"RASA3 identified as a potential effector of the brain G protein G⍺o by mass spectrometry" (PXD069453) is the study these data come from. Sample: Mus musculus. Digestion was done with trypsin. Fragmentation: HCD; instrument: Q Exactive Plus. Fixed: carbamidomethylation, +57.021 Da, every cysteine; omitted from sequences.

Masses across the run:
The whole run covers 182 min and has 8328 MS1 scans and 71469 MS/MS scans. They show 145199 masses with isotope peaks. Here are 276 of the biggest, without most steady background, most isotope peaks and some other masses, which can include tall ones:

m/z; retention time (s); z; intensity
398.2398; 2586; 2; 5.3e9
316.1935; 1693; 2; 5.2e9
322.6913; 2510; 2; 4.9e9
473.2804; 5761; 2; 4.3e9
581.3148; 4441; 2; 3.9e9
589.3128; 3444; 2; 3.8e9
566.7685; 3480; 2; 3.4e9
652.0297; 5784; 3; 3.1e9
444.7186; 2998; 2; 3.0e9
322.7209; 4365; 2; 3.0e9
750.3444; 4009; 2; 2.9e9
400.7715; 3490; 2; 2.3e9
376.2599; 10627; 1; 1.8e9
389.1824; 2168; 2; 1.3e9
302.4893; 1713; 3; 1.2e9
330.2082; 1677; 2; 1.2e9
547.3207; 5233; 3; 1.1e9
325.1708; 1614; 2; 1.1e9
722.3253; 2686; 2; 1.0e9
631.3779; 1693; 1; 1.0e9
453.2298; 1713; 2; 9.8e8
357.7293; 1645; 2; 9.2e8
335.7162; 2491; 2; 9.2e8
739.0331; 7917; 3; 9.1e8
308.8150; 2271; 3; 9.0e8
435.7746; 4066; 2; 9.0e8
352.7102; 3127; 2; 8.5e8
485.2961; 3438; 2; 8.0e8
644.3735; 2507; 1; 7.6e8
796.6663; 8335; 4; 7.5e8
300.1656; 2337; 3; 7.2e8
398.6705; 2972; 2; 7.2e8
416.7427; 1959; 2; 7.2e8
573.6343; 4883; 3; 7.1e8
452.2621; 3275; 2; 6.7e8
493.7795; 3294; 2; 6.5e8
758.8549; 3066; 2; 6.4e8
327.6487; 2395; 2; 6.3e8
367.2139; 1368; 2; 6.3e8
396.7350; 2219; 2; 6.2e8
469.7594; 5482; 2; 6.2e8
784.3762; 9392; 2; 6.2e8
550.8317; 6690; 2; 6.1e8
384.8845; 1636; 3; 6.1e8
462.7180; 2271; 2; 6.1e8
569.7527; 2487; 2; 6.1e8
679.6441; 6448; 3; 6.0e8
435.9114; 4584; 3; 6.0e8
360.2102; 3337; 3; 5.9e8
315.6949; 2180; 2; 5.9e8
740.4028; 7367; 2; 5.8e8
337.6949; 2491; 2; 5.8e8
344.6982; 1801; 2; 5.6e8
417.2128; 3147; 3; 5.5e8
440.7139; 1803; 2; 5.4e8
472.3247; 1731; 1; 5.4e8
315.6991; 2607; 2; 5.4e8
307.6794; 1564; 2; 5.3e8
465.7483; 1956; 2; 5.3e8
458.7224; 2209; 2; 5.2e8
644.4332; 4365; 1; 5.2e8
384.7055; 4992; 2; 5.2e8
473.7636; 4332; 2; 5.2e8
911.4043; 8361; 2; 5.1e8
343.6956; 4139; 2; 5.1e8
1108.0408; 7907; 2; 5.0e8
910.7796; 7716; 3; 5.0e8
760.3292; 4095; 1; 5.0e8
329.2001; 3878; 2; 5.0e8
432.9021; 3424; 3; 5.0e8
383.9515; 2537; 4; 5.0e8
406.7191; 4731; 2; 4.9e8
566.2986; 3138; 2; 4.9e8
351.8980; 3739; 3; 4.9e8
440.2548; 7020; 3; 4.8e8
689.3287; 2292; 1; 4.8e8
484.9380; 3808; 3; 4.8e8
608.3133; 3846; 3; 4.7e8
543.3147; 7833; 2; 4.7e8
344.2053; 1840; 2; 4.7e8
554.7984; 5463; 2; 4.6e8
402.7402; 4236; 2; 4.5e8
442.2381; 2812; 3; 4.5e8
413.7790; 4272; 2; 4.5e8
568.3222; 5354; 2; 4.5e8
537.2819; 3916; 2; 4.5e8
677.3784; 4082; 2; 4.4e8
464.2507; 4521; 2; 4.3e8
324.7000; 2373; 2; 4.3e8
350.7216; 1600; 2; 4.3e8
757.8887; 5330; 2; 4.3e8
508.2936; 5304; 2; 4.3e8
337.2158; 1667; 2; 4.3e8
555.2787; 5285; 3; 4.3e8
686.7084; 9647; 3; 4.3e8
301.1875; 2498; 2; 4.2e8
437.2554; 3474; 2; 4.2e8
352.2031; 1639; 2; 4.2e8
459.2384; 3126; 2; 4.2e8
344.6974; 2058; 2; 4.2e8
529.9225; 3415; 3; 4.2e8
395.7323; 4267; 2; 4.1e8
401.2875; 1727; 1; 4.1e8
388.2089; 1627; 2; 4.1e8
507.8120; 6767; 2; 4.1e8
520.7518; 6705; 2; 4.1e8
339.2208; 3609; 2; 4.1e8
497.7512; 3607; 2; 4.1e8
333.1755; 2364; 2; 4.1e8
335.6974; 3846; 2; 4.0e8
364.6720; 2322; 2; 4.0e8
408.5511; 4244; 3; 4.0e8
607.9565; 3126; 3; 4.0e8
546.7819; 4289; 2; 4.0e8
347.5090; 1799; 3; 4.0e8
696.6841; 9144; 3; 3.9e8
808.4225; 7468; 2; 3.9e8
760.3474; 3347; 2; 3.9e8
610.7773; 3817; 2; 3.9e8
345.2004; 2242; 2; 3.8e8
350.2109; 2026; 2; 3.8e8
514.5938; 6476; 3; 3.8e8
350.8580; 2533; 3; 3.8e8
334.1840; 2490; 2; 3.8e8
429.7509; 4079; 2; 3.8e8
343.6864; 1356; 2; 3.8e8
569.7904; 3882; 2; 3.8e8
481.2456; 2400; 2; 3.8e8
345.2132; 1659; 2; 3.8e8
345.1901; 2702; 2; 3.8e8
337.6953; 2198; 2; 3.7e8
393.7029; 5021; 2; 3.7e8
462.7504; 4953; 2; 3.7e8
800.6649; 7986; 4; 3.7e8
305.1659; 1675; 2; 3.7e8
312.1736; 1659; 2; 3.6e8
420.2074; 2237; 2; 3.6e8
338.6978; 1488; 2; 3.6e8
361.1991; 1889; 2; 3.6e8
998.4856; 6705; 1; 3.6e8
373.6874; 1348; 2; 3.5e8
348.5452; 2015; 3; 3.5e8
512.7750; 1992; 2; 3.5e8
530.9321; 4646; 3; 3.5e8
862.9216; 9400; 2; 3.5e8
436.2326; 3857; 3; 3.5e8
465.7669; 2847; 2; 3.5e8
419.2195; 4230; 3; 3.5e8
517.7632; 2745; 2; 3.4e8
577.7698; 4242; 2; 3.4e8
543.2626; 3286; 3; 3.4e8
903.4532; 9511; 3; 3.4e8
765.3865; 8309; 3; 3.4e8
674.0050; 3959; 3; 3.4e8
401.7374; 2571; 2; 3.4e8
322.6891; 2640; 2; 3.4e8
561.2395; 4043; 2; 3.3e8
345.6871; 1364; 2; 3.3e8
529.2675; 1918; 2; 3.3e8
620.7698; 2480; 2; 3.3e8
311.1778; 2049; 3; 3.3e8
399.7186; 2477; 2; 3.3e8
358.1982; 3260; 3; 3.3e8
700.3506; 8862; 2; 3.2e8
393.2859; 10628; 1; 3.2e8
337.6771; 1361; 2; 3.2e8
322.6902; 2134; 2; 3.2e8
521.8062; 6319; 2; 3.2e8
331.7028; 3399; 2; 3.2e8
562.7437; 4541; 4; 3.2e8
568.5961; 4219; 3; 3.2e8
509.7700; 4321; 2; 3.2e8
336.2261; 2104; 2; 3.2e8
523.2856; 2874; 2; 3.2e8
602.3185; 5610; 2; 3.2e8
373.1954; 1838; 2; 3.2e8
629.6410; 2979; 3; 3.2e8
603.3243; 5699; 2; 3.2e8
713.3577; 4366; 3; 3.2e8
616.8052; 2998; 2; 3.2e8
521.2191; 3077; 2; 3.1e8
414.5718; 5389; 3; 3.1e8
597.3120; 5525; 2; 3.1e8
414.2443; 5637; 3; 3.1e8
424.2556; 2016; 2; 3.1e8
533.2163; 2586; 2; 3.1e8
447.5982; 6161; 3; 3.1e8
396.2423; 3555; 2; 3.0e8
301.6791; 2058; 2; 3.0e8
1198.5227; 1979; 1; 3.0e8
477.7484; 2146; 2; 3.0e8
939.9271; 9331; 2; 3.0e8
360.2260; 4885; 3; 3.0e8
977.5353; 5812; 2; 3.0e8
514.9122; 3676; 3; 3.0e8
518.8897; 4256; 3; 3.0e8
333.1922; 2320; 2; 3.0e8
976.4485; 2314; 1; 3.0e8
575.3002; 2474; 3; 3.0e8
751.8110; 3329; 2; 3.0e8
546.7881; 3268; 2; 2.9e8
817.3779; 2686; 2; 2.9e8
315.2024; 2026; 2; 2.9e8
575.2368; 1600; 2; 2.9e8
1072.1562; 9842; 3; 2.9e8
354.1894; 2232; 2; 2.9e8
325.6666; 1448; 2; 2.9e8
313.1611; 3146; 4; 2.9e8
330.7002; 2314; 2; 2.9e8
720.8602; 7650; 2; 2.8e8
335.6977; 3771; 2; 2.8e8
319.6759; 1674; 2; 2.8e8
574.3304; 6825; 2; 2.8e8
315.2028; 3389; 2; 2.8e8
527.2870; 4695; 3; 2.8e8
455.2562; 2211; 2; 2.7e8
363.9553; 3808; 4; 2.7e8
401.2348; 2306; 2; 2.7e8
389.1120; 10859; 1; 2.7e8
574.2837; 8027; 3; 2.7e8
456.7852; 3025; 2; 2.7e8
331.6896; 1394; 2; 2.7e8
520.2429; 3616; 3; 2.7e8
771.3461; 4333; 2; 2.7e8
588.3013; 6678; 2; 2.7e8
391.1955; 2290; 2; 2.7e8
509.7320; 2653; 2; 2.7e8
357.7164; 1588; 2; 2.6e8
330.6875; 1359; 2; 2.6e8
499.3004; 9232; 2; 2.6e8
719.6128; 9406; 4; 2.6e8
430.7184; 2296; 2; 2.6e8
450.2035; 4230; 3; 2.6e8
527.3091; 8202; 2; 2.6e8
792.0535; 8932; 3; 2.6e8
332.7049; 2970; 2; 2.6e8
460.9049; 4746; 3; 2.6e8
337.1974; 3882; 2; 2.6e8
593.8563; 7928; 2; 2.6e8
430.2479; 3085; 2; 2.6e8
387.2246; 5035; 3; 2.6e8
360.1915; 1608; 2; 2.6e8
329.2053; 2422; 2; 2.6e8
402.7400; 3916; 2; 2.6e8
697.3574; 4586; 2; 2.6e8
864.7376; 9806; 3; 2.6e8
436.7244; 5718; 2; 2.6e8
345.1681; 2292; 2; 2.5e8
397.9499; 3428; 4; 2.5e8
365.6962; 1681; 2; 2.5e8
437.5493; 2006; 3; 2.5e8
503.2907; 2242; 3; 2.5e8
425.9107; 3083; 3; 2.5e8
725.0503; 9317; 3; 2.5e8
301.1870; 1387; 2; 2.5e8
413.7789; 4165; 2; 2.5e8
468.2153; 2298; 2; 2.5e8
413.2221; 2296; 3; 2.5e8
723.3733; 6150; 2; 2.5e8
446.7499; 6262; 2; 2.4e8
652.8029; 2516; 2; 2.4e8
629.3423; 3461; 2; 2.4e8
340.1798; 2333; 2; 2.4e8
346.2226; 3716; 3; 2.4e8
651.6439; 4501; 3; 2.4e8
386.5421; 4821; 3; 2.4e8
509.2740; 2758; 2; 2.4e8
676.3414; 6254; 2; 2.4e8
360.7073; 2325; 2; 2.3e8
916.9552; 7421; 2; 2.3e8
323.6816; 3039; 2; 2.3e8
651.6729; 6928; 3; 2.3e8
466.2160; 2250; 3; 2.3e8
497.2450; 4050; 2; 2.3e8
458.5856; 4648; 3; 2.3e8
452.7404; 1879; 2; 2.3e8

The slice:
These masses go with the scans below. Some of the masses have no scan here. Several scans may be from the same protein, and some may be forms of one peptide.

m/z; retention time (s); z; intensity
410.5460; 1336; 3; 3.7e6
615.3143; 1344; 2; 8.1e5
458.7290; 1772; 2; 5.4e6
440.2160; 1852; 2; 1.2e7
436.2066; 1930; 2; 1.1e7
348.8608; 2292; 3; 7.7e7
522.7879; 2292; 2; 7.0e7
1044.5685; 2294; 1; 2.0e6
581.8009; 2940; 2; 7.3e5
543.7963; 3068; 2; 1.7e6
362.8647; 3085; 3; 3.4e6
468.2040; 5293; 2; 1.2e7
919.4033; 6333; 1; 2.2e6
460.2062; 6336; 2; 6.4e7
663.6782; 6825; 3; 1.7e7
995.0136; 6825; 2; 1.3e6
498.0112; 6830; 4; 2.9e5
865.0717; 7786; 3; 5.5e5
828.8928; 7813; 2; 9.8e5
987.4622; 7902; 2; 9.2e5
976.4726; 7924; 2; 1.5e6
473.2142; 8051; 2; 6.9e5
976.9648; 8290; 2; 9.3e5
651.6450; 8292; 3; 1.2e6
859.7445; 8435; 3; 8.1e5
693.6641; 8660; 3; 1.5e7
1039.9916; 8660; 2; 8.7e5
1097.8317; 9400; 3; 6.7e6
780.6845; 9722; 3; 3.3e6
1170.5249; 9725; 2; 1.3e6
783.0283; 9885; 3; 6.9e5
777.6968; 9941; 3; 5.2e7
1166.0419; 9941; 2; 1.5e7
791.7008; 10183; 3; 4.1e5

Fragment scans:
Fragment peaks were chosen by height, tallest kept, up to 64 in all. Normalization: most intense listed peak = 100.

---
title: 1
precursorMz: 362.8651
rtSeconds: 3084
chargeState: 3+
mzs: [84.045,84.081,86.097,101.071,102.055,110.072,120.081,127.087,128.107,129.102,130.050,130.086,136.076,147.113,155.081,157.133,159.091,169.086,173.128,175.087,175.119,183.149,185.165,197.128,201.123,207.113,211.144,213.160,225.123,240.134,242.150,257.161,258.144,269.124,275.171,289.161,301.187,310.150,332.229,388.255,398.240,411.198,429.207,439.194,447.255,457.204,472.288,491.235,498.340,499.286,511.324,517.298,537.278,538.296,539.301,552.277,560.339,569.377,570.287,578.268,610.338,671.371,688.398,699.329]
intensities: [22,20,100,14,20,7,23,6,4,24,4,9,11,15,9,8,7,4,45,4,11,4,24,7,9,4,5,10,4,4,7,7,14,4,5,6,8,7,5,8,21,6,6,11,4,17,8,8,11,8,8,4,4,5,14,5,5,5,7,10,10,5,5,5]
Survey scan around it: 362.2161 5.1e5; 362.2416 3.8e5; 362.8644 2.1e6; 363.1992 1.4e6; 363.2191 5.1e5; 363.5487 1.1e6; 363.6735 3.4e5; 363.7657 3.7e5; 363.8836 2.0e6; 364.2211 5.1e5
Fragment assignments: imm E-H2O (84.045), imm K-NH3 (84.081), imm L/I (86.097), imm Q (101.071), imm E (102.055), y1-H2O (129.102), y1-NH3 (130.086), y1 (147.113), y2-H2O (257.161), y2-NH3 (258.144), y2 (275.171), b2-H2O (310.150), y3 (388.255), a3 (429.207), b3-H2O (439.194), b3 (457.204), y4-H2O (499.286), y4 (517.298), b4-H2O (552.277), b4 (570.287), b5 (699.329)
Assignment: [+42.0106]-ERELELQK - 70%; another sequence or form - 30%

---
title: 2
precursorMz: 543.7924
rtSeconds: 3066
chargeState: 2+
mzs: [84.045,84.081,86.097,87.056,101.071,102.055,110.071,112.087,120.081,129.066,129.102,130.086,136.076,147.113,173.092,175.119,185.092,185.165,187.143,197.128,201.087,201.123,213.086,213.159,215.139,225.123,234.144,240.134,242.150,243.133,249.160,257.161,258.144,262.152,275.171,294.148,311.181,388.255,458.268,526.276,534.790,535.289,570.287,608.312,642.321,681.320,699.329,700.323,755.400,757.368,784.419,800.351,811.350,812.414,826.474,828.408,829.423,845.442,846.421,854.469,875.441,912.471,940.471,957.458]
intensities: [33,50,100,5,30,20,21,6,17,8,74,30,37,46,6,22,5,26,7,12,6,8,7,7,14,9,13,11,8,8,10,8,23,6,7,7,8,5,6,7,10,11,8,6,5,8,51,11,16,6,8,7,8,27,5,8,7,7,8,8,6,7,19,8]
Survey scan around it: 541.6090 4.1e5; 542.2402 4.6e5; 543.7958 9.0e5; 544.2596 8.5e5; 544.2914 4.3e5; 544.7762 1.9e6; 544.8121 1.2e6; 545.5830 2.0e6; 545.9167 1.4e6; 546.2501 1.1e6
Fragment assignments: imm E-H2O (84.045), imm K-NH3 (84.081), imm L/I (86.097), imm Q (101.071), imm E (102.055), imm R-NH3 (112.087), y1-H2O (129.102), y1-NH3 (130.086), y1 (147.113), y2-H2O (257.161), y2-NH3 (258.144), y2 (275.171), y3 (388.255), y7²⁺ (458.268), p-H2O²⁺ (534.790), p-H2O²⁺ M+1 (535.289), b4 (570.287), b5-H2O (681.320), b5 (699.329), a6 (784.419), b6 (812.414), a7 (912.471), b7 (940.471)
Assignment: [+42.0106]-ERELELQK - 25%; another sequence or form - 75%

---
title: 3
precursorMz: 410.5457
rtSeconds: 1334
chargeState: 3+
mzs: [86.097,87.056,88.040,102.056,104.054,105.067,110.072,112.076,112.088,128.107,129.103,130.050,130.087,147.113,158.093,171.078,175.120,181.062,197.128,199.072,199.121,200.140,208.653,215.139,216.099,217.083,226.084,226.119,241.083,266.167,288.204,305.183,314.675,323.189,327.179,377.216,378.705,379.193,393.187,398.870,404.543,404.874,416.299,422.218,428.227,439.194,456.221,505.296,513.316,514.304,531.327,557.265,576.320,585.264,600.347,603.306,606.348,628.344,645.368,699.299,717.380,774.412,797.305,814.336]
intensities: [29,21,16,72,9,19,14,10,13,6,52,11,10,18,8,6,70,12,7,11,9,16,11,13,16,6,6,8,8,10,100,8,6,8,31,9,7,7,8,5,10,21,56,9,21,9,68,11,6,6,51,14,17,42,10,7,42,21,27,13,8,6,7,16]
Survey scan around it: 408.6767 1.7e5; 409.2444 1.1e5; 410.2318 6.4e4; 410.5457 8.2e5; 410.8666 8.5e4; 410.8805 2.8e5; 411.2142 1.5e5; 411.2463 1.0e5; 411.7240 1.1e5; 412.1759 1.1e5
Fragment assignments: imm L/I (86.097), imm N (87.056), imm D (88.040), imm E (102.056), imm R-NH3 (112.088), y1-NH3 (158.093), y1 (175.120), b1 (199.121), y3-NH3²⁺ (200.140), y3²⁺ (208.653), y4²⁺ (266.167), y2 (288.204), y5-NH3²⁺ (314.675), y5²⁺ (323.189), b2 (327.179), y6-H2O²⁺ (378.705), y6-NH3²⁺ (379.193), p-H2O³⁺ (404.543), p-NH3³⁺ (404.874), y3 (416.299), a3 (428.227), b3-NH3 (439.194), b3 (456.221), y4-H2O (513.316), y4-NH3 (514.304), y4 (531.327), b4 (585.264), y5-NH3 (628.344), y5 (645.368), y6 (774.412), b6-NH3 (797.305), b6 (814.336)
Assignment: [+42.0106]-RQEENDKLR - 90%

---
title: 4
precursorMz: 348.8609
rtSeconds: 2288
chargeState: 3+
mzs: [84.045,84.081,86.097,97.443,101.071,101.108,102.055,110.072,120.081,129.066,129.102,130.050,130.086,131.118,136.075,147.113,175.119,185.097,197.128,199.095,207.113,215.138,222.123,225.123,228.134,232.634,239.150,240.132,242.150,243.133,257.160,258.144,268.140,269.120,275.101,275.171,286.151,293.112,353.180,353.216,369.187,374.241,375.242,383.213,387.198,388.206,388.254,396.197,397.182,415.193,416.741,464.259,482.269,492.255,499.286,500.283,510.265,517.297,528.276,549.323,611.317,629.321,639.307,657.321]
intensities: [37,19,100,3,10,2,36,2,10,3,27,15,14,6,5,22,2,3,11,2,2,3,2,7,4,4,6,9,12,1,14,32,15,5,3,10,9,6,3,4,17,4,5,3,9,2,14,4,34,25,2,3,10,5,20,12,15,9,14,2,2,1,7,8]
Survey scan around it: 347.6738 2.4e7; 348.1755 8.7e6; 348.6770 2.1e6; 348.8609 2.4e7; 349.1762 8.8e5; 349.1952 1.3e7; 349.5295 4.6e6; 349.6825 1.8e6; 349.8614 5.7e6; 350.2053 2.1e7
Fragment assignments: imm E-H2O (84.045), imm K-NH3 (84.081), imm L/I (86.097), imm Q (101.071), imm K (101.108), a1 (102.055), y1-H2O (129.102), y1-NH3 (130.086), y1 (147.113), b3-H2O²⁺ (199.095), internal EL-CO (215.138), internal EL-H2O (225.123), internal LQ (242.150), internal EL (243.133), y2-H2O (257.160), y2-NH3 (258.144), b2-H2O (268.140), y2 (275.171), b2 (286.151), a3 (387.198), y3 (388.254), b3-H2O (397.182), b3 (415.193), y4-H2O (499.286), a4 (500.283), b4-H2O (510.265), y4 (517.297), b4 (528.276), a5 (629.321), b5-H2O (639.307), b5 (657.321)
Assignment: ERELELQK - 99%

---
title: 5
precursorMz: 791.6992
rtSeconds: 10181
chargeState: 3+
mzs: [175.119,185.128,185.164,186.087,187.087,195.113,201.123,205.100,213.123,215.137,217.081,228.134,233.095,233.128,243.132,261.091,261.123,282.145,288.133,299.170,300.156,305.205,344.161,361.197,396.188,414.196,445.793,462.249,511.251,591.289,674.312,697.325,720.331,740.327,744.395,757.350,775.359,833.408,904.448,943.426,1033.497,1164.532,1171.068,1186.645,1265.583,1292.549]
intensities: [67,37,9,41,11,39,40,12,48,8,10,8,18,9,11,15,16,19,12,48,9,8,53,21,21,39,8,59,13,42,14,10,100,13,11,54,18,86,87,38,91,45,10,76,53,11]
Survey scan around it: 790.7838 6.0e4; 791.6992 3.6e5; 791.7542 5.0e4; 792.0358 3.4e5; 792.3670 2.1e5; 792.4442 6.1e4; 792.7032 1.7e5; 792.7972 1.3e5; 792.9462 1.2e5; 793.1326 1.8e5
Fragment assignments: y1 (175.119), a2 (185.128), b2-H2O (195.113), internal TM-CO (205.100), b2 (213.123), internal LE-CO (215.137), internal TM (233.095), internal PY-CO (233.128), internal LE (243.132), internal ME (261.091), internal PY (261.123), b3-H2O (282.145), internal TW (288.133), b3 (300.156), y2 (361.197), b4-H2O (396.188), b4 (414.196), y3 (462.249), b5 (511.251), y4 (591.289), b6 (674.312), y5 (720.331), b7-H2O (757.350), b7 (775.359), y6 (833.408), y7 (904.448), b8-H2O (943.426), y8 (1033.497), y9 (1164.532), y10 (1265.583)
Assignment: [+42.0106]-VASNPYTWFTMEALEETWR - 90%

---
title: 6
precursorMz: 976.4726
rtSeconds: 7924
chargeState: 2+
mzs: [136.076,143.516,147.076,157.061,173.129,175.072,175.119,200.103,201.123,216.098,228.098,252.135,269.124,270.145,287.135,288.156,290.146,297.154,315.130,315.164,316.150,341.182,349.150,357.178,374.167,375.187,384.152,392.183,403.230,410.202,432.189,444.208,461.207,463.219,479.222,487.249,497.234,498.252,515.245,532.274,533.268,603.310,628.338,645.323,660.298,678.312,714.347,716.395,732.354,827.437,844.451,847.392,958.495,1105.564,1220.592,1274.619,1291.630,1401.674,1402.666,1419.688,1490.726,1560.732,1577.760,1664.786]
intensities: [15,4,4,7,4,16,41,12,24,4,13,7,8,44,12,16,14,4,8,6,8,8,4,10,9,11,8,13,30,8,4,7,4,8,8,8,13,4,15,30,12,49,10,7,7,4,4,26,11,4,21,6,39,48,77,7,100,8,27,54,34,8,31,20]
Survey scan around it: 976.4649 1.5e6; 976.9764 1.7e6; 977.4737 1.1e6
Fragment assignments: a2 (147.076), b2-H2O (157.061), internal SL-CO (173.129), b2 (175.072), y1 (175.119), internal AQ (200.103), internal SL (201.123), internal SAQ-H2O (269.124), b3-H2O (270.145), internal SAQ (287.135), b3 (288.156), y2 (290.146), internal QAD (315.130), b4-H2O (357.178), internal SSAQ (374.167), b4 (375.187), y3 (403.230), b5-H2O (444.208), b6-H2O (515.245), y4 (532.274), y5 (603.310), b8-H2O (714.347), y6 (716.395), b8 (732.354), y7 (844.451), y8 (958.495), y9 (1105.564), y10 (1220.592), y11 (1291.630), y12-H2O (1401.674), b14-H2O (1402.666), y12 (1419.688), y13 (1490.726), y14-NH3 (1560.732), y14 (1577.760), y15 (1664.786)
Assignment: SSLSSAQADFNQLAELDR - 99%

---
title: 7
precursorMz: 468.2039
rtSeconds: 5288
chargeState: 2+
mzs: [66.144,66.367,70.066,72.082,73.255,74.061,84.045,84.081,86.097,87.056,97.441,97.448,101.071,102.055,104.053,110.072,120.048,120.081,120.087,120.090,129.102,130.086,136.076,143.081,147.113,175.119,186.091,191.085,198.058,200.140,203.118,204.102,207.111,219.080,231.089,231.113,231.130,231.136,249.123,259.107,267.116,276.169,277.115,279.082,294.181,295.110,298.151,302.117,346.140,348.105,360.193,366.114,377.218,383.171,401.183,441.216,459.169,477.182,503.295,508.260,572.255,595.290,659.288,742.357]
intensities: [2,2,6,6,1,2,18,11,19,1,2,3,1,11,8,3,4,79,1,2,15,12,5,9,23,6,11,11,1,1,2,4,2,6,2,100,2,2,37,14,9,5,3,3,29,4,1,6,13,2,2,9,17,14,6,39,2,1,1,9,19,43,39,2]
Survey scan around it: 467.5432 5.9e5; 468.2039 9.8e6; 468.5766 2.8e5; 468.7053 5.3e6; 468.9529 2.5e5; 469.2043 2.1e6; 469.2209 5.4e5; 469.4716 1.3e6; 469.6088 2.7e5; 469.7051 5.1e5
Fragment assignments: imm E-H2O (84.045), imm K-NH3 (84.081), a1 (102.055), imm M (104.053), imm F (120.081), y1-H2O (129.102), y1-NH3 (130.086), y1 (147.113), internal SM-CO (191.085), internal SM (219.080), a2 (249.123), b2-H2O (259.107), internal M[+15.9949]F-CO (267.116), y2-H2O (276.169), b2 (277.115), internal MM[+15.9949] (279.082), y2 (294.181), internal M[+15.9949]F (295.110), b3-H2O (346.140), internal SMM[+15.9949]-H2O (348.105), internal SMM[+15.9949] (366.114), y3-CH4SO (377.218), y3 (441.216), b4-H2O (477.182), y4-CH4SO (508.260), y4 (572.255), y5-CH4SO (595.290), y5 (659.288), y6-CH4SO (742.357)
Assignment: EFSMM[+15.9949]FK - 99%

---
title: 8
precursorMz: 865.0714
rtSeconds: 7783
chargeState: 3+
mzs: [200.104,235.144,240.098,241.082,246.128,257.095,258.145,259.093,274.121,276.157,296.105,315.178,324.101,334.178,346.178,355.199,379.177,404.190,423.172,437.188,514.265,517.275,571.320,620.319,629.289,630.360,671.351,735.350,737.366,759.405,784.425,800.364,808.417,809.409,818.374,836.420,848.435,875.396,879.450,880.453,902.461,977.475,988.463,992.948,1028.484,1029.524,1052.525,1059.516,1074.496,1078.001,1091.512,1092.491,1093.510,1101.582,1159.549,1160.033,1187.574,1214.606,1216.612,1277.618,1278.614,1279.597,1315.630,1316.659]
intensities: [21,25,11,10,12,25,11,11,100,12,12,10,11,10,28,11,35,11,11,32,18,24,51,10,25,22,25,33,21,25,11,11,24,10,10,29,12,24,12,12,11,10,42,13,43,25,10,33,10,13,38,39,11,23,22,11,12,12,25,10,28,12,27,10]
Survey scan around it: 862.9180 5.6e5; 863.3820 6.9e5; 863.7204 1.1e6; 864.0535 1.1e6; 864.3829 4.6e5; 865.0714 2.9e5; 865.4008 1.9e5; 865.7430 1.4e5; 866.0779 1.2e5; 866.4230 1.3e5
Fragment assignments: internal TVG (258.145), y3-CH4SO (315.178), y3 (379.177), y5 (620.319), y6-CH4SO (671.351), y6 (735.350), b7-H2O (800.364), b7 (818.374), y7 (848.435), b8 (875.396), y8 (977.475), b9 (988.463), b10 (1059.516), y9-H2O (1074.496), y19-H2O²⁺ (1091.512), y9 (1092.491), b11 (1187.574), b12 (1315.630)
Assignment: YTEHSTVGLAQQWDQ[+0.9840]LDQLGM[+15.9949]R - 40%; another sequence or form - 60%

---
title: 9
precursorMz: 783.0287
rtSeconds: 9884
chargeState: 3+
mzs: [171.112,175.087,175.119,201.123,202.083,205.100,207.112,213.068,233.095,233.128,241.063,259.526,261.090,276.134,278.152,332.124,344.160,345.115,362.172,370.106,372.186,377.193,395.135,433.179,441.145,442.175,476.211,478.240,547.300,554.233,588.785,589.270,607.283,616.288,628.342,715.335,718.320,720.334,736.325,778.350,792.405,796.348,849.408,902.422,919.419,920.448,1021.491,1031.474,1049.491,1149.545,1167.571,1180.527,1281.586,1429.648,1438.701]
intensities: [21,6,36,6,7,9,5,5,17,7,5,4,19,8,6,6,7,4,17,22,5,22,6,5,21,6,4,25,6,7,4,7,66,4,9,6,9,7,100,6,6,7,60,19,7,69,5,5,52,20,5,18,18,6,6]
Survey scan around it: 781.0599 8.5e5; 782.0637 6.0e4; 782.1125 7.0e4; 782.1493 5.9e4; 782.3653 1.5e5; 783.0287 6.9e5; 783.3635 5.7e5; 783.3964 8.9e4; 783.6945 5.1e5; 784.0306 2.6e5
Fragment assignments: b2 (171.112), y1 (175.119), internal SN (202.083), internal TM-CO (205.100), internal TM (233.095), internal ME (261.090), internal MEA (332.124), internal PYT-H2O (344.160), internal PYT (362.172), b4 (372.186), y2 (377.193), internal NPYT (476.211), y3 (478.240), y4-H2O (589.270), y4 (607.283), b7-H2O (715.335), y5-H2O (718.320), y5 (736.325), y6 (849.408), y7 (920.448), y8-H2O (1031.474), y8 (1049.491), b10-H2O (1149.545), y9 (1180.527), y10 (1281.586)
Assignment: VASNPYTWFTMEALEETW[+15.9949]R - 90%

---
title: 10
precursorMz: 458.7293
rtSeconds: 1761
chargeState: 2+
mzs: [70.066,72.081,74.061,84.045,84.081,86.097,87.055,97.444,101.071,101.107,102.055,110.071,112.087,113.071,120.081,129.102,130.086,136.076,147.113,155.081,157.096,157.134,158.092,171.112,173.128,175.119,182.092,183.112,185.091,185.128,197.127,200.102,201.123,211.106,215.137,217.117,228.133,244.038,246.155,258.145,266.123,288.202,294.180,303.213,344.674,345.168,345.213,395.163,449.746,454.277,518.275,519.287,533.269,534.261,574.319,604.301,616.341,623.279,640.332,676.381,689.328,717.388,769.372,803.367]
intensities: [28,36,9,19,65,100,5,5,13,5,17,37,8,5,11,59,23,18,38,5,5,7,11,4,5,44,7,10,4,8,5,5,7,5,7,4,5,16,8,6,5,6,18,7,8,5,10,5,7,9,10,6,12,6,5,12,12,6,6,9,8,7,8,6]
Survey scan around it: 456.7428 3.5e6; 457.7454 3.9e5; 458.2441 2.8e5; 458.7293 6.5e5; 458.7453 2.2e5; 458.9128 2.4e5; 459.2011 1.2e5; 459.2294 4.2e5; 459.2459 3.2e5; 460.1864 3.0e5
Fragment assignments: imm E-H2O (84.045), imm K-NH3 (84.081), imm L/I (86.097), imm N (87.055), imm K (101.107), imm E (102.055), imm H (110.071), imm F (120.081), y1-H2O (129.102), y1-NH3 (130.086), y1 (147.113), b2-NH3 (211.106), b2 (228.133), y2 (294.180), y5²⁺ (345.168), y4-H2O (534.261), b5 (623.279), y5 (689.328), y6 (803.367)
Assignment: LNHQ[+0.9840]EFK - 60%; LN[+0.9840]HQEFK - 20%; another sequence or form - 20%
The site of the modification is ambiguous.

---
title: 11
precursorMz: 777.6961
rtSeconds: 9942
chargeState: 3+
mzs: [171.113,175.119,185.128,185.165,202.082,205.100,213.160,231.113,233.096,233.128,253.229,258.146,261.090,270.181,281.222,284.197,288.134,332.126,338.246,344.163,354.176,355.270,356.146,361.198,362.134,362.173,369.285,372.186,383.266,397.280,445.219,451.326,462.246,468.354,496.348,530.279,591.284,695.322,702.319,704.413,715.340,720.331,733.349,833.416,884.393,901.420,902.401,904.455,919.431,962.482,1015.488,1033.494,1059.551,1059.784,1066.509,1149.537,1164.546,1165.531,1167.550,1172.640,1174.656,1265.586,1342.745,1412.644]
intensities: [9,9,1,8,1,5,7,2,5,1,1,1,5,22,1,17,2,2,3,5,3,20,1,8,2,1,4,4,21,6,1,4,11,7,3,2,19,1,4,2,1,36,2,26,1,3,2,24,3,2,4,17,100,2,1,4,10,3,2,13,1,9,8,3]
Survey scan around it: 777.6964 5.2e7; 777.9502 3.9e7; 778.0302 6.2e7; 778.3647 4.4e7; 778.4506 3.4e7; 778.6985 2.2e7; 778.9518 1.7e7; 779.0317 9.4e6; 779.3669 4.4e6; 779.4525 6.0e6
Against scan 9, the neutral mass is about 16.00 Da lighter. The peaks in common include scan 9's b2, b4 and y1. Moved by the same mass: that scan's y2 to 361.198, y3 to 462.246, y4 to 591.284, y5 to 720.331, y6 to 833.416.
Fragment assignments: b2 (171.113), y1 (175.119), internal AL (185.128), internal SN (202.082), internal TM-CO (205.100), internal TM (233.096), b3 (258.146), internal ME (261.090), internal TW (288.134), internal MEA (332.126), internal PYT-H2O (344.163), b4-H2O (354.176), y2 (361.198), internal PYT (362.173), b4 (372.186), y3-NH3 (445.219), y3 (462.246), y4 (591.284), internal PYTWF (695.322), y5-H2O (702.319), b7-H2O (715.340), y5 (720.331), b7 (733.349), y6 (833.416), b8-H2O (901.420), b8-NH3 (902.401), y7 (904.455), b8 (919.431), y8-H2O (1015.488), y8 (1033.494), b9 (1066.509), b10-H2O (1149.537), y9 (1164.546), b10 (1167.550), y10 (1265.586), y11 (1412.644)
Assignment: VASNPYTWFTMEALEETWR - 99%
Probably mixed in: VLGLLPEEITAMLR, 2+, precursor 777.95. Ions: b2 (213.160), b3 (270.181), b4 (383.266), b5 (496.348), y6 (704.413), y9 (1059.551), y10 (1172.640), y12 (1342.745)

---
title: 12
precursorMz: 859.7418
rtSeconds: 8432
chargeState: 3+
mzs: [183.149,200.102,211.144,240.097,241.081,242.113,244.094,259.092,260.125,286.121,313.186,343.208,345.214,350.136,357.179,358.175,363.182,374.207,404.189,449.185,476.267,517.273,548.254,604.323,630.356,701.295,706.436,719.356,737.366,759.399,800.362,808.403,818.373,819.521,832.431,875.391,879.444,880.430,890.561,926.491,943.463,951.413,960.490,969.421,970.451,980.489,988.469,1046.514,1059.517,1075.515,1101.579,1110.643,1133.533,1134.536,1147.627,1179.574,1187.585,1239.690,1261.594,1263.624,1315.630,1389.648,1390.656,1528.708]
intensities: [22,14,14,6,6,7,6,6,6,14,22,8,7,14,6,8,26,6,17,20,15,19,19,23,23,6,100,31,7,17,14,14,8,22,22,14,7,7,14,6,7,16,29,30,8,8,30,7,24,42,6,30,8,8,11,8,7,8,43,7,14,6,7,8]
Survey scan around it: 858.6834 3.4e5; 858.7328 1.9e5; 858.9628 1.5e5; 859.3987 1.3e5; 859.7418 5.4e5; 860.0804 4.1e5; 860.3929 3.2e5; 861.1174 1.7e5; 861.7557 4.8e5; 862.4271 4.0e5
Fragment assignments: internal LAQ (313.186), internal DQL (357.179), y3 (363.182), y4 (476.267), y5 (604.323), b6-H2O (701.295), y6 (719.356), b7-H2O (800.362), b7 (818.373), y7 (832.431), b8 (875.391), y8-NH3 (943.463), y8 (960.490), b9-H2O (970.451), b9 (988.469), b10 (1059.517), y9 (1075.515), b11 (1187.585), y10 (1261.594), b12 (1315.630), y11 (1389.648), y11 M+1 (1390.656)
Assignment: YTEHSTVGLAQQWDQLDQLGMR via the M+1 peak - 80%; YTEHSTVGLAQQ[+0.9840]WDQLDQLGMR - 5%
A deamidated peptide is hard to tell from a heavier isotope of the unmodified one.

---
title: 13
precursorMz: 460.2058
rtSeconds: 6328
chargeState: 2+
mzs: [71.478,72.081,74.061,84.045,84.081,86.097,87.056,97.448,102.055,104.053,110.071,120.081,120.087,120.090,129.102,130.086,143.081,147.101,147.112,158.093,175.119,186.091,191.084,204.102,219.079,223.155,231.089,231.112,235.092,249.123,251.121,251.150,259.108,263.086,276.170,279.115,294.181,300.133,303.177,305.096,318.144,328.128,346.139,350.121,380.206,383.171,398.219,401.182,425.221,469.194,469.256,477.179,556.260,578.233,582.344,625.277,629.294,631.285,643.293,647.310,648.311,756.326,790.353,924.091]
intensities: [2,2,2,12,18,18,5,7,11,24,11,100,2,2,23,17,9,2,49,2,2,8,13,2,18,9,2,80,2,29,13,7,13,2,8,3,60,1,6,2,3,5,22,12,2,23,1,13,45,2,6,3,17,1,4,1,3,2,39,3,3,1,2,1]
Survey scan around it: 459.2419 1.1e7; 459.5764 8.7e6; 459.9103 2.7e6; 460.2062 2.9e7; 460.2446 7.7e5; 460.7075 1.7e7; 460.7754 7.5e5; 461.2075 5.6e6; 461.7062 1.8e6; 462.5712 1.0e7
Relative to scan 7, this peptide measures about 16.00 Da lighter. The peaks in common include scan 7's y1 and y2. Moved by the same mass: scan 7's y3 to 425.221, y4 to 556.260, y5 to 643.293.
Fragment assignments: imm E-H2O (84.045), imm K-NH3 (84.081), a1 (102.055), imm M (104.053), imm F (120.081), y1-H2O (129.102), y1-NH3 (130.086), y1 (147.112), internal SM-CO (191.084), internal SM (219.079), internal MM-CO (235.092), a2 (249.123), internal MF-CO (251.121), b2-H2O (259.108), internal MM (263.086), y2-H2O (276.170), internal MF (279.115), y2 (294.181), b3-H2O (346.139), internal SMM (350.121), y3 (425.221), b4-H2O (477.179), y4 (556.260), y5-H2O (625.277), y5 (643.293), y6 (790.353)
Assignment: EFSMMFK - 99%

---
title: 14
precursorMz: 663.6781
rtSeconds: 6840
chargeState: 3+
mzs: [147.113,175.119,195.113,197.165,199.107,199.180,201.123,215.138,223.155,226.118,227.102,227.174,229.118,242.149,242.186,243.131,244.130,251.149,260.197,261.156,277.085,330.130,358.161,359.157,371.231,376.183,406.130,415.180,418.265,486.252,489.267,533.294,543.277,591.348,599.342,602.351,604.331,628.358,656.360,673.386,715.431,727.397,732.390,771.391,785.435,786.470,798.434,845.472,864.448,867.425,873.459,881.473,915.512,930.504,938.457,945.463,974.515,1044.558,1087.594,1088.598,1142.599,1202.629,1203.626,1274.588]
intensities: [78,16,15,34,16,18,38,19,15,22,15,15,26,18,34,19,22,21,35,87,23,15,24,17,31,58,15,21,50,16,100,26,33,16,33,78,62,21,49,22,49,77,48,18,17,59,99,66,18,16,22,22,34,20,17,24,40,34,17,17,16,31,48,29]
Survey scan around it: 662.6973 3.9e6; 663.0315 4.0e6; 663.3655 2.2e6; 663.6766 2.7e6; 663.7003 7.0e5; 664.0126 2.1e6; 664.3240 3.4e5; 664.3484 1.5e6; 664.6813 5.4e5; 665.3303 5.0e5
Fragment assignments: y1 (147.113), internal LI-CO (199.180), internal DL-CO (201.123), internal IE-CO (215.138), internal LI (227.174), internal DL (229.118), internal LGA (242.149), b2 (242.186), internal IE (243.131), y2-NH3 (244.130), y2 (261.156), internal M[+15.9949]E (277.085), internal EEA (330.130), internal IED (358.161), y3-NH3 (359.157), b3 (371.231), y3 (376.183), internal M[+15.9949]EE (406.130), internal EDLG (415.180), b4 (486.252), y4 (489.267), b5 (599.342), y5 (602.351), b6 (656.360), y6 (715.431), b7 (727.397), y7 (786.470), b8 (798.434), b9-CH4SO (881.473), y8 (915.512), b9 (945.463), y9 (1044.558), b12 (1274.588)
Assignment: KIEDLGAAM[+15.9949]EEALILDNK - 99%
Probably mixed in: KLEGDLKDLELQADSAIK, 3+, precursor 662.70. Ions: y2 (260.197), y4 (418.265), y5 (533.294), b5 (543.277), y6 (604.331), y7 (732.390), y8 (845.472), y9 (974.515), y10 (1087.594), y11 (1202.629)

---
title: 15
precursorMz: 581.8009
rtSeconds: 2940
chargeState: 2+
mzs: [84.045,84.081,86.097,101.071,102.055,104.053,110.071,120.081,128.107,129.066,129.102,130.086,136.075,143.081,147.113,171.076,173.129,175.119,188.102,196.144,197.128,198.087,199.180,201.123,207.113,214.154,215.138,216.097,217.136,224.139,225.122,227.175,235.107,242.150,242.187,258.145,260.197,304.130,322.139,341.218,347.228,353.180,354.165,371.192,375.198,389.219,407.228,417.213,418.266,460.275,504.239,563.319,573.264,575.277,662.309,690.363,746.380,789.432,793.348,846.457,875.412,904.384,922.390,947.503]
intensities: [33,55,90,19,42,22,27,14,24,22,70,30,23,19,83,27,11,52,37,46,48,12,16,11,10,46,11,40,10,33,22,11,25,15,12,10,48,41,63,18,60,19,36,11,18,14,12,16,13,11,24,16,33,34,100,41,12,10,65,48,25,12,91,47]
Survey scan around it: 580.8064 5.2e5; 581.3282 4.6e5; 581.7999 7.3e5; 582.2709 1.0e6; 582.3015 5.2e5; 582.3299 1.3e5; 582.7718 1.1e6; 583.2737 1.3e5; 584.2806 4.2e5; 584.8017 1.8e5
Fragment assignments: imm E-H2O (84.045), imm K-NH3 (84.081), imm L/I (86.097), imm E (102.055), y1-H2O (129.102), y1-NH3 (130.086), y1 (147.113), a2 (188.102), b2-H2O (198.087), b2 (216.097), y2-H2O (242.187), internal TGV (258.145), y2 (260.197), y4 (460.275), y6 (690.363), y7 (789.432), y8 (846.457), y9 (947.503)
Assignment: NTTGVTEEALK - 99%

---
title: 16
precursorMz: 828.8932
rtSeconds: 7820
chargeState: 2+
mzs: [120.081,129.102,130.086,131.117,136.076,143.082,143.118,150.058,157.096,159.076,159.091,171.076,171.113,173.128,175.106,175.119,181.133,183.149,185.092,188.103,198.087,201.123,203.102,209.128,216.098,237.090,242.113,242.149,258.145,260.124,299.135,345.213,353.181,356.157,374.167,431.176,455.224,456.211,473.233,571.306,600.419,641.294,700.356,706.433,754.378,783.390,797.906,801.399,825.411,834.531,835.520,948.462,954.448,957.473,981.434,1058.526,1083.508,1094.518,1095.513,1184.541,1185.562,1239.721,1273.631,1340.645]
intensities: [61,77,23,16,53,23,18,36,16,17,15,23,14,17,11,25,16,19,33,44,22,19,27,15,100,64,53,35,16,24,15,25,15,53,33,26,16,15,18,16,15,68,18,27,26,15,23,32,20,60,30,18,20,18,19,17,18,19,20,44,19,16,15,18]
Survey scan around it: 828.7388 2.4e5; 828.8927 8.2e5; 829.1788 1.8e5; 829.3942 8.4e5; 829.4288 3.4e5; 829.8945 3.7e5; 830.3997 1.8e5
Relative to scan 15, the neutral mass is about 494.18 Da heavier. The peaks in common include scan 15's b2. Shifted by that mass: that scan's y1 to 641.294 (y5 here), y2 to 754.378 (y6 here), y4 to 954.448 (y8 here), y6 to 1184.541 (y10 here), y8 to 1340.645 (y12 here).
Fragment assignments: imm F (120.081), internal GV-CO (129.102), y1 (150.058), internal GV (157.096), internal TG (159.076), internal VT-CO (173.128), internal TT-CO (175.106), internal TT-H2O (185.092), a2 (188.103), b2-H2O (198.087), internal VT (201.123), internal TT (203.102), b2 (216.098), y2 (237.090), internal TTG-H2O (242.113), internal KE (258.145), internal TTG (260.124), b3-H2O (299.135), b4-H2O (356.157), b4 (374.167), internal TEEA (431.176), b5-H2O (455.224), b5-NH3 (456.211), b5 (473.233), y5 (641.294), y6 (754.378), y7 (825.411), y8 (954.448), y9 (1083.508), y10 (1184.541), b12 (1273.631), y12 (1340.645)
Assignment: NTTGVTEEALKEFSM - 99%

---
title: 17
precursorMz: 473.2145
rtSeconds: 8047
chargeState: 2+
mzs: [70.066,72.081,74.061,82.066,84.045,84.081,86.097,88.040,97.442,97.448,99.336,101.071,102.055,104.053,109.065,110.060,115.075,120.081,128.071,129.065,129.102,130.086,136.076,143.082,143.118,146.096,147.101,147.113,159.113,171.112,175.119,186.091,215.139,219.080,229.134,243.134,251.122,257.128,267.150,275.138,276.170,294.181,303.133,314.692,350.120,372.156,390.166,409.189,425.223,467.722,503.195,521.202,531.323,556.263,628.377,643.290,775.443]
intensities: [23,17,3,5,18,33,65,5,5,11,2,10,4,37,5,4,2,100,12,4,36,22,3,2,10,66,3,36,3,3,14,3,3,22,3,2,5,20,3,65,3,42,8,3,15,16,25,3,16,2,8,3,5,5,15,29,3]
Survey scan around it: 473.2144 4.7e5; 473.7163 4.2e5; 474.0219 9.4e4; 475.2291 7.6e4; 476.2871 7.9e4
Against scan 13, this peptide measures about 26.02 Da heavier. Shared peaks include scan 13's y1, y2, y3, y4 and y5.
Fragment assignments: imm E-H2O (84.045), imm K-NH3 (84.081), imm E (102.055), imm M (104.053), imm F (120.081), a1 (128.071), y1-H2O (129.102), y1-NH3 (130.086), y1 (147.113), internal SM (219.080), a2 (275.138), y2-H2O (276.170), y2 (294.181), b2 (303.133), internal SMM (350.120), b3-H2O (372.156), b3 (390.166), y3 (425.223), b4-H2O (503.195), b4 (521.202), y4 (556.263), y5 (643.290)
Assignment: [+26.0157]-EFSMMFK - 85%; another sequence or form - 15%

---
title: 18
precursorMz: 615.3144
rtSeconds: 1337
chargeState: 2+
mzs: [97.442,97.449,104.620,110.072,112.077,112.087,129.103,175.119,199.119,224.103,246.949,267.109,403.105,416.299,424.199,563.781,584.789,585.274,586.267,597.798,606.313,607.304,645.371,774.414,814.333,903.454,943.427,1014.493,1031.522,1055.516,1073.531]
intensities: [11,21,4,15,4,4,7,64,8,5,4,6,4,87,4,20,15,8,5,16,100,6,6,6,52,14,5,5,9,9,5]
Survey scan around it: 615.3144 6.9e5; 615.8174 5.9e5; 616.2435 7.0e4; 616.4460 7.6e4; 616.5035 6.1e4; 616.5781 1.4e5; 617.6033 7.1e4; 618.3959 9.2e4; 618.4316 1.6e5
Same neutral mass as scan 3, at another charge and at about the same time. Recurring here: that scan's b1, b6, y1, y3, y5 and y6.
Fragment assignments: imm R-NH3 (112.087), y1 (175.119), b1 (199.119), y3 (416.299), p-H2O²⁺ (606.313), y5 (645.371), y6 (774.414), b6 (814.333), y7 (903.454), y8-NH3 (1014.493), y8 (1031.522), b8 (1055.516)
Assignment: [+42.0106]-RQEENDKLR - 90%

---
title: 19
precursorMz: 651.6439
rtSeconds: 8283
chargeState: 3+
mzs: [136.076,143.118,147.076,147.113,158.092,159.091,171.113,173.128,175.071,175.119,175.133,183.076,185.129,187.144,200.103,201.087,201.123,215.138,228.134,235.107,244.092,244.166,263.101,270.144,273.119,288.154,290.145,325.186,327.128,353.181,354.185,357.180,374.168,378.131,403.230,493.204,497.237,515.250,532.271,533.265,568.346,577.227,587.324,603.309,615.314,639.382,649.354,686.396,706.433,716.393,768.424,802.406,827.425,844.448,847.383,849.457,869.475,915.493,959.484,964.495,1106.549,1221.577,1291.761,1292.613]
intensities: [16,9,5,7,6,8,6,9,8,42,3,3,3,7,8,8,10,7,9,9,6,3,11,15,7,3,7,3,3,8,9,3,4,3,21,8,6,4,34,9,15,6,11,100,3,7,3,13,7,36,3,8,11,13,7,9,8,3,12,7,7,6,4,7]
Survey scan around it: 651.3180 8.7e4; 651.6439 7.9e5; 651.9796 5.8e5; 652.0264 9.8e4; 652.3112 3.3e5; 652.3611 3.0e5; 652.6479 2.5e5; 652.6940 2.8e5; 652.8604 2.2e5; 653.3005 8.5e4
Compared with scan 6, this peptide measures about 0.98 Da heavier. Recurring here: that scan's b3, y1, y2, y3, y4, y5, y6 and y7. Shifted by that mass: that scan's y8 to 959.484, y9 to 1106.549, y10 to 1221.577, y11 to 1292.613.
Fragment assignments: a2 (147.076), y1-NH3 (158.092), internal SL-CO (173.128), b2 (175.071), y1 (175.119), internal AE-H2O (183.076), internal LA (185.129), internal AQ (200.103), internal AE (201.087), internal SL (201.123), internal DF-CO (235.107), internal N[+0.9840]Q (244.092), internal DF (263.101), b3-H2O (270.144), y2-NH3 (273.119), b3 (288.154), y2 (290.145), b4-H2O (357.180), internal SSAQ (374.168), internal DFN[+0.9840] (378.131), y3 (403.230), b6-H2O (515.250), y4 (532.271), y5 (603.309), y6 (716.393), y7-NH3 (827.425), y7 (844.448), b9 (847.383), y8 (959.484), y9 (1106.549), y10 (1221.577), y11 (1292.613)
Assignment: SSLSSAQADFN[+0.9840]QLAELDR - 98%

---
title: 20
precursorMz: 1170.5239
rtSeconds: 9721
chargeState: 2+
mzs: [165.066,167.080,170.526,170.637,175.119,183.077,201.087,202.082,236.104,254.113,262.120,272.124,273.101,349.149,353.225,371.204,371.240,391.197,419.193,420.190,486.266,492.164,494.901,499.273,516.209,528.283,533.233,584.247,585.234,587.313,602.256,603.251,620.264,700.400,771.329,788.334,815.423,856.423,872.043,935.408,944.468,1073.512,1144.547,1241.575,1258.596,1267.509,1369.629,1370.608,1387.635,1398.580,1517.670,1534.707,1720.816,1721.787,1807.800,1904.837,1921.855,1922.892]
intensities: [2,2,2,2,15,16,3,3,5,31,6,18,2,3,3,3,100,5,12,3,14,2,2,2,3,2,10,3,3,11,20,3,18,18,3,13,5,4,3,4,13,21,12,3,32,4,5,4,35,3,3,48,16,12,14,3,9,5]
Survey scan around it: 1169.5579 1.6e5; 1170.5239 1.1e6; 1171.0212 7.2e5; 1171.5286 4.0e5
Fragment assignments: y1 (175.119), b2-H2O (183.077), b2 (201.087), internal NS (202.082), b3-H2O (254.113), internal FN (262.120), b3 (272.124), internal FNS (349.149), y3 (371.240), a4 (391.197), b4 (419.193), internal SAFN (420.190), y4 (486.266), b5-NH3 (516.209), b5 (533.233), y5 (587.313), b6-H2O (602.256), b6 (620.264), y6 (700.400), b7-H2O (788.334), y7 (815.423), b8-H2O (935.408), y8 (944.468), y9 (1073.512), y10 (1144.547), y11-NH3 (1241.575), y11 (1258.596), y12-H2O (1369.629), y12-NH3 (1370.608), y12 (1387.635), y13-NH3 (1517.670), y13 (1534.707), y15 (1807.800), y16-NH3 (1904.837), y16 (1921.855)
Assignment: [+42.0106]-ASAFNSWFENAEEDLTDPVR - 85%; another sequence or form - 15%

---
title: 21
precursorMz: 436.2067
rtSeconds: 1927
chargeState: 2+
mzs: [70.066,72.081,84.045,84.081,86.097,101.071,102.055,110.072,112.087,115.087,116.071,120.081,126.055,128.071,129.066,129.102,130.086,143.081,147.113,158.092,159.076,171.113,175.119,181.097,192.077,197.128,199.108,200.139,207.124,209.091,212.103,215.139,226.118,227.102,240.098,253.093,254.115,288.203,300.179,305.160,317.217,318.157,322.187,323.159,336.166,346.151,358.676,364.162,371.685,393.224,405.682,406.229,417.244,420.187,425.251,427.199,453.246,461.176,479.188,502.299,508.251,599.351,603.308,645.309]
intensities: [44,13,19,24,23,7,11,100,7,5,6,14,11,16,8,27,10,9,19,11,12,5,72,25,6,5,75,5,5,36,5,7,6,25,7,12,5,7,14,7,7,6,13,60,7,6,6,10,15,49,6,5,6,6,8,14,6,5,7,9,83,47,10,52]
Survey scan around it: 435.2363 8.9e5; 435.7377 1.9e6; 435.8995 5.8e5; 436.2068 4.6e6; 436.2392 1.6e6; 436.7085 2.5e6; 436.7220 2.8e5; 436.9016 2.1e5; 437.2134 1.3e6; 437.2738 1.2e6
Fragment assignments: imm E-H2O (84.045), imm E (102.055), imm H (110.072), imm R-NH3 (112.087), imm F (120.081), a1 (128.071), y1-NH3 (158.092), y1 (175.119), a2 (199.108), b2-H2O (209.091), b2 (227.102), b4²⁺ (240.098), internal HD (253.093), y2-NH3 (305.160), y2 (322.187), y5²⁺ (323.159), a3 (336.166), b3-H2O (346.151), y6²⁺ (358.676), b3 (364.162), y3 (393.224), p-H2O²⁺ (427.199), b4-H2O (461.176), b4 (479.188), y4 (508.251), y5 (645.309)
Assignment: [+26.0157]-EAHDAFR - 60%; another sequence or form - 40%

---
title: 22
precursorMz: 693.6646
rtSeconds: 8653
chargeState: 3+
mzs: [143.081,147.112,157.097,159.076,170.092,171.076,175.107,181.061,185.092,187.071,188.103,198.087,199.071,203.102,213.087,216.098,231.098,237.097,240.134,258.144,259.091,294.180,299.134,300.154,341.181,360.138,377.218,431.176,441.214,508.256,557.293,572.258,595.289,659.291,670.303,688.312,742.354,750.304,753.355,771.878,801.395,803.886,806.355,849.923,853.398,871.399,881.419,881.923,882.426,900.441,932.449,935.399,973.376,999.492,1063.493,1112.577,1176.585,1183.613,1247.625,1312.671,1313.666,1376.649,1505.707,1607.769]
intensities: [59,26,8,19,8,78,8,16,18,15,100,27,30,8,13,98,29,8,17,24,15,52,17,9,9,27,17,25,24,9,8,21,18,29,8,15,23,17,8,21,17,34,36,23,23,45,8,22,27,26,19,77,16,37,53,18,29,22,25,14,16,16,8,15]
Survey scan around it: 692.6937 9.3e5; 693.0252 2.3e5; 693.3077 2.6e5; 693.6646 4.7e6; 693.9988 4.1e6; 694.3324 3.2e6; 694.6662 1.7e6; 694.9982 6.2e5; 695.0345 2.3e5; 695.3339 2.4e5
Relative to scan 7, the neutral mass is about 1143.58 Da heavier. Recurring here: scan 7's y1, y2, y3, y4 and y5.
Fragment assignments: y1 (147.112), internal GV (157.097), internal TG (159.076), internal TT-CO (175.107), internal TT-H2O (185.092), a2 (188.103), b2-H2O (198.087), b2-NH3 (199.071), internal TT (203.102), internal TE-H2O (213.087), b2 (216.098), internal TE (231.098), internal KE-H2O (240.134), internal KE (258.144), internal EE (259.091), y2 (294.180), b3-H2O (299.134), internal TEE (360.138), y3-CH4SO (377.218), internal TEEA (431.176), y3 (441.214), y4-CH4SO (508.256), y4 (572.258), y5-CH4SO (595.289), y5 (659.291), y6-CH4SO (742.354), y12²⁺ (753.355), y13-CH4SO²⁺ (771.878), y13²⁺ (803.886), y6 (806.355), y15-CH4SO²⁺ (849.923), y14²⁺ (853.398), y7-CH4SO (871.399), y15²⁺ (881.923), y15²⁺ M+1 (882.426), y16-CH4SO²⁺ (900.441), y16²⁺ (932.449), y7 (935.399), y8-CH4SO (999.492), y8 (1063.493), y9-CH4SO (1112.577), y9 (1176.585), y10-CH4SO (1183.613), y10 (1247.625), y11 (1376.649), y12 (1505.707)
Assignment: NTTGVTEEALKEFSMM[+15.9949]FK - 95%

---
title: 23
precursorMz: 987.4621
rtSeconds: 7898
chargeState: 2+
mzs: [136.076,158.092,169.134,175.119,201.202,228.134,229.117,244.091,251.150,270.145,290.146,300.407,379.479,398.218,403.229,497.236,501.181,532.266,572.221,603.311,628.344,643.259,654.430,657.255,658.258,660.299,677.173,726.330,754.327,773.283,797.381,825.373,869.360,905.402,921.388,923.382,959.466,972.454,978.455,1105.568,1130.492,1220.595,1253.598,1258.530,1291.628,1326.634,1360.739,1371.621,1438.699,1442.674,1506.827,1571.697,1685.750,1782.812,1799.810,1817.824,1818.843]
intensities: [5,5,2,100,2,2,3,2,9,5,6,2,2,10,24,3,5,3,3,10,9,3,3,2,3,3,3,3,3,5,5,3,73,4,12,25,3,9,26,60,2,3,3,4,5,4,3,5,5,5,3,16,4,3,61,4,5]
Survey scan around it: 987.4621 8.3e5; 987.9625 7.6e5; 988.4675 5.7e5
Fragment assignments: nothing assigned
Assignment: unidentified

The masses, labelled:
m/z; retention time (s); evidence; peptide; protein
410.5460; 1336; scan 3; [+42.0106]-RQEENDKLR; Sptan1
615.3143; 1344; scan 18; [+42.0106]-RQEENDKLR; Sptan1
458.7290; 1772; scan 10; LNHQ[+0.9840]EFK (site uncertain); Sptan1
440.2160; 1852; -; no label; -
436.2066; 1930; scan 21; [+26.0157]-EAHDAFR (uncertain); Sptan1, if the peptide is right
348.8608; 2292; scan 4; ERELELQK; Sptan1
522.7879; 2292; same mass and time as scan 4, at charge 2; ERELELQK; Sptan1
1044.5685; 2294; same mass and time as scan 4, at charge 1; ERELELQK; Sptan1
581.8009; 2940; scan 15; NTTGVTEEALK; Sptan1
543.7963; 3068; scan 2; [+42.0106]-ERELELQK (only a guess); Sptan1, if the peptide is right
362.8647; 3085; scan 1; [+42.0106]-ERELELQK (uncertain); Sptan1, if the peptide is right
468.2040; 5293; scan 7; EFSMM[+15.9949]FK; Sptan1
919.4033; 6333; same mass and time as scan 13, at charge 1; EFSMMFK; Sptan1
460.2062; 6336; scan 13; EFSMMFK; Sptan1
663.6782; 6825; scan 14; KIEDLGAAM[+15.9949]EEALILDNK; Sptan1
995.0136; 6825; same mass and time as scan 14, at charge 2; KIEDLGAAM[+15.9949]EEALILDNK; Sptan1
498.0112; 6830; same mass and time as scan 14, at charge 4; KIEDLGAAM[+15.9949]EEALILDNK; Sptan1
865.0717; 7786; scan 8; YTEHSTVGLAQQWDQ[+0.9840]LDQLGM[+15.9949]R (only a guess); Sptan1, if the peptide is right
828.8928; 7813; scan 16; NTTGVTEEALKEFSM; Sptan1
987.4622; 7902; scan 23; no label; -
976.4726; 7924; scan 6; SSLSSAQADFNQLAELDR; Sptan1
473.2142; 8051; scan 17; [+26.0157]-EFSMMFK; Sptan1
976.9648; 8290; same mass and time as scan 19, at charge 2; SSLSSAQADFN[+0.9840]QLAELDR; Sptan1
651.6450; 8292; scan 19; SSLSSAQADFN[+0.9840]QLAELDR; Sptan1
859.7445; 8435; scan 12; YTEHSTVGLAQQWDQLDQLGMR via the M+1 peak (uncertain); Sptan1
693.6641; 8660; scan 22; NTTGVTEEALKEFSMM[+15.9949]FK; Sptan1
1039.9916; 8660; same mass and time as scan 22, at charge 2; NTTGVTEEALKEFSMM[+15.9949]FK; Sptan1
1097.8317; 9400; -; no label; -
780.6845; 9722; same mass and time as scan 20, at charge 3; [+42.0106]-ASAFNSWFENAEEDLTDPVR; Sptan1
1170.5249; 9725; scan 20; [+42.0106]-ASAFNSWFENAEEDLTDPVR; Sptan1
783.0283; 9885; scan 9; VASNPYTWFTMEALEETW[+15.9949]R; Sptan1
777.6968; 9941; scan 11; VASNPYTWFTMEALEETWR; Sptan1
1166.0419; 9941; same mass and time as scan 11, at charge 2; VASNPYTWFTMEALEETWR; Sptan1
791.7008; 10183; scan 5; [+42.0106]-VASNPYTWFTMEALEETWR; Sptan1

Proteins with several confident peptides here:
- Scans 3, 4, 5, 6, 7, 9, 10, 11, 12, 13, 14, 15, 16, 17, 18, 19, 20 and 22: 12 peptides of Spectrin alpha chain, non-erythrocytic 1 (Sptan1, P16546). These scans cover residues 2100-2119, 2138-2155, 2162-2180, 2188-2195, 2199-2207, 2264-2303, 2316-2333 and 2343-2349 of its 2472 residues. Scans 1, 2, 8 and 21 may belong here too.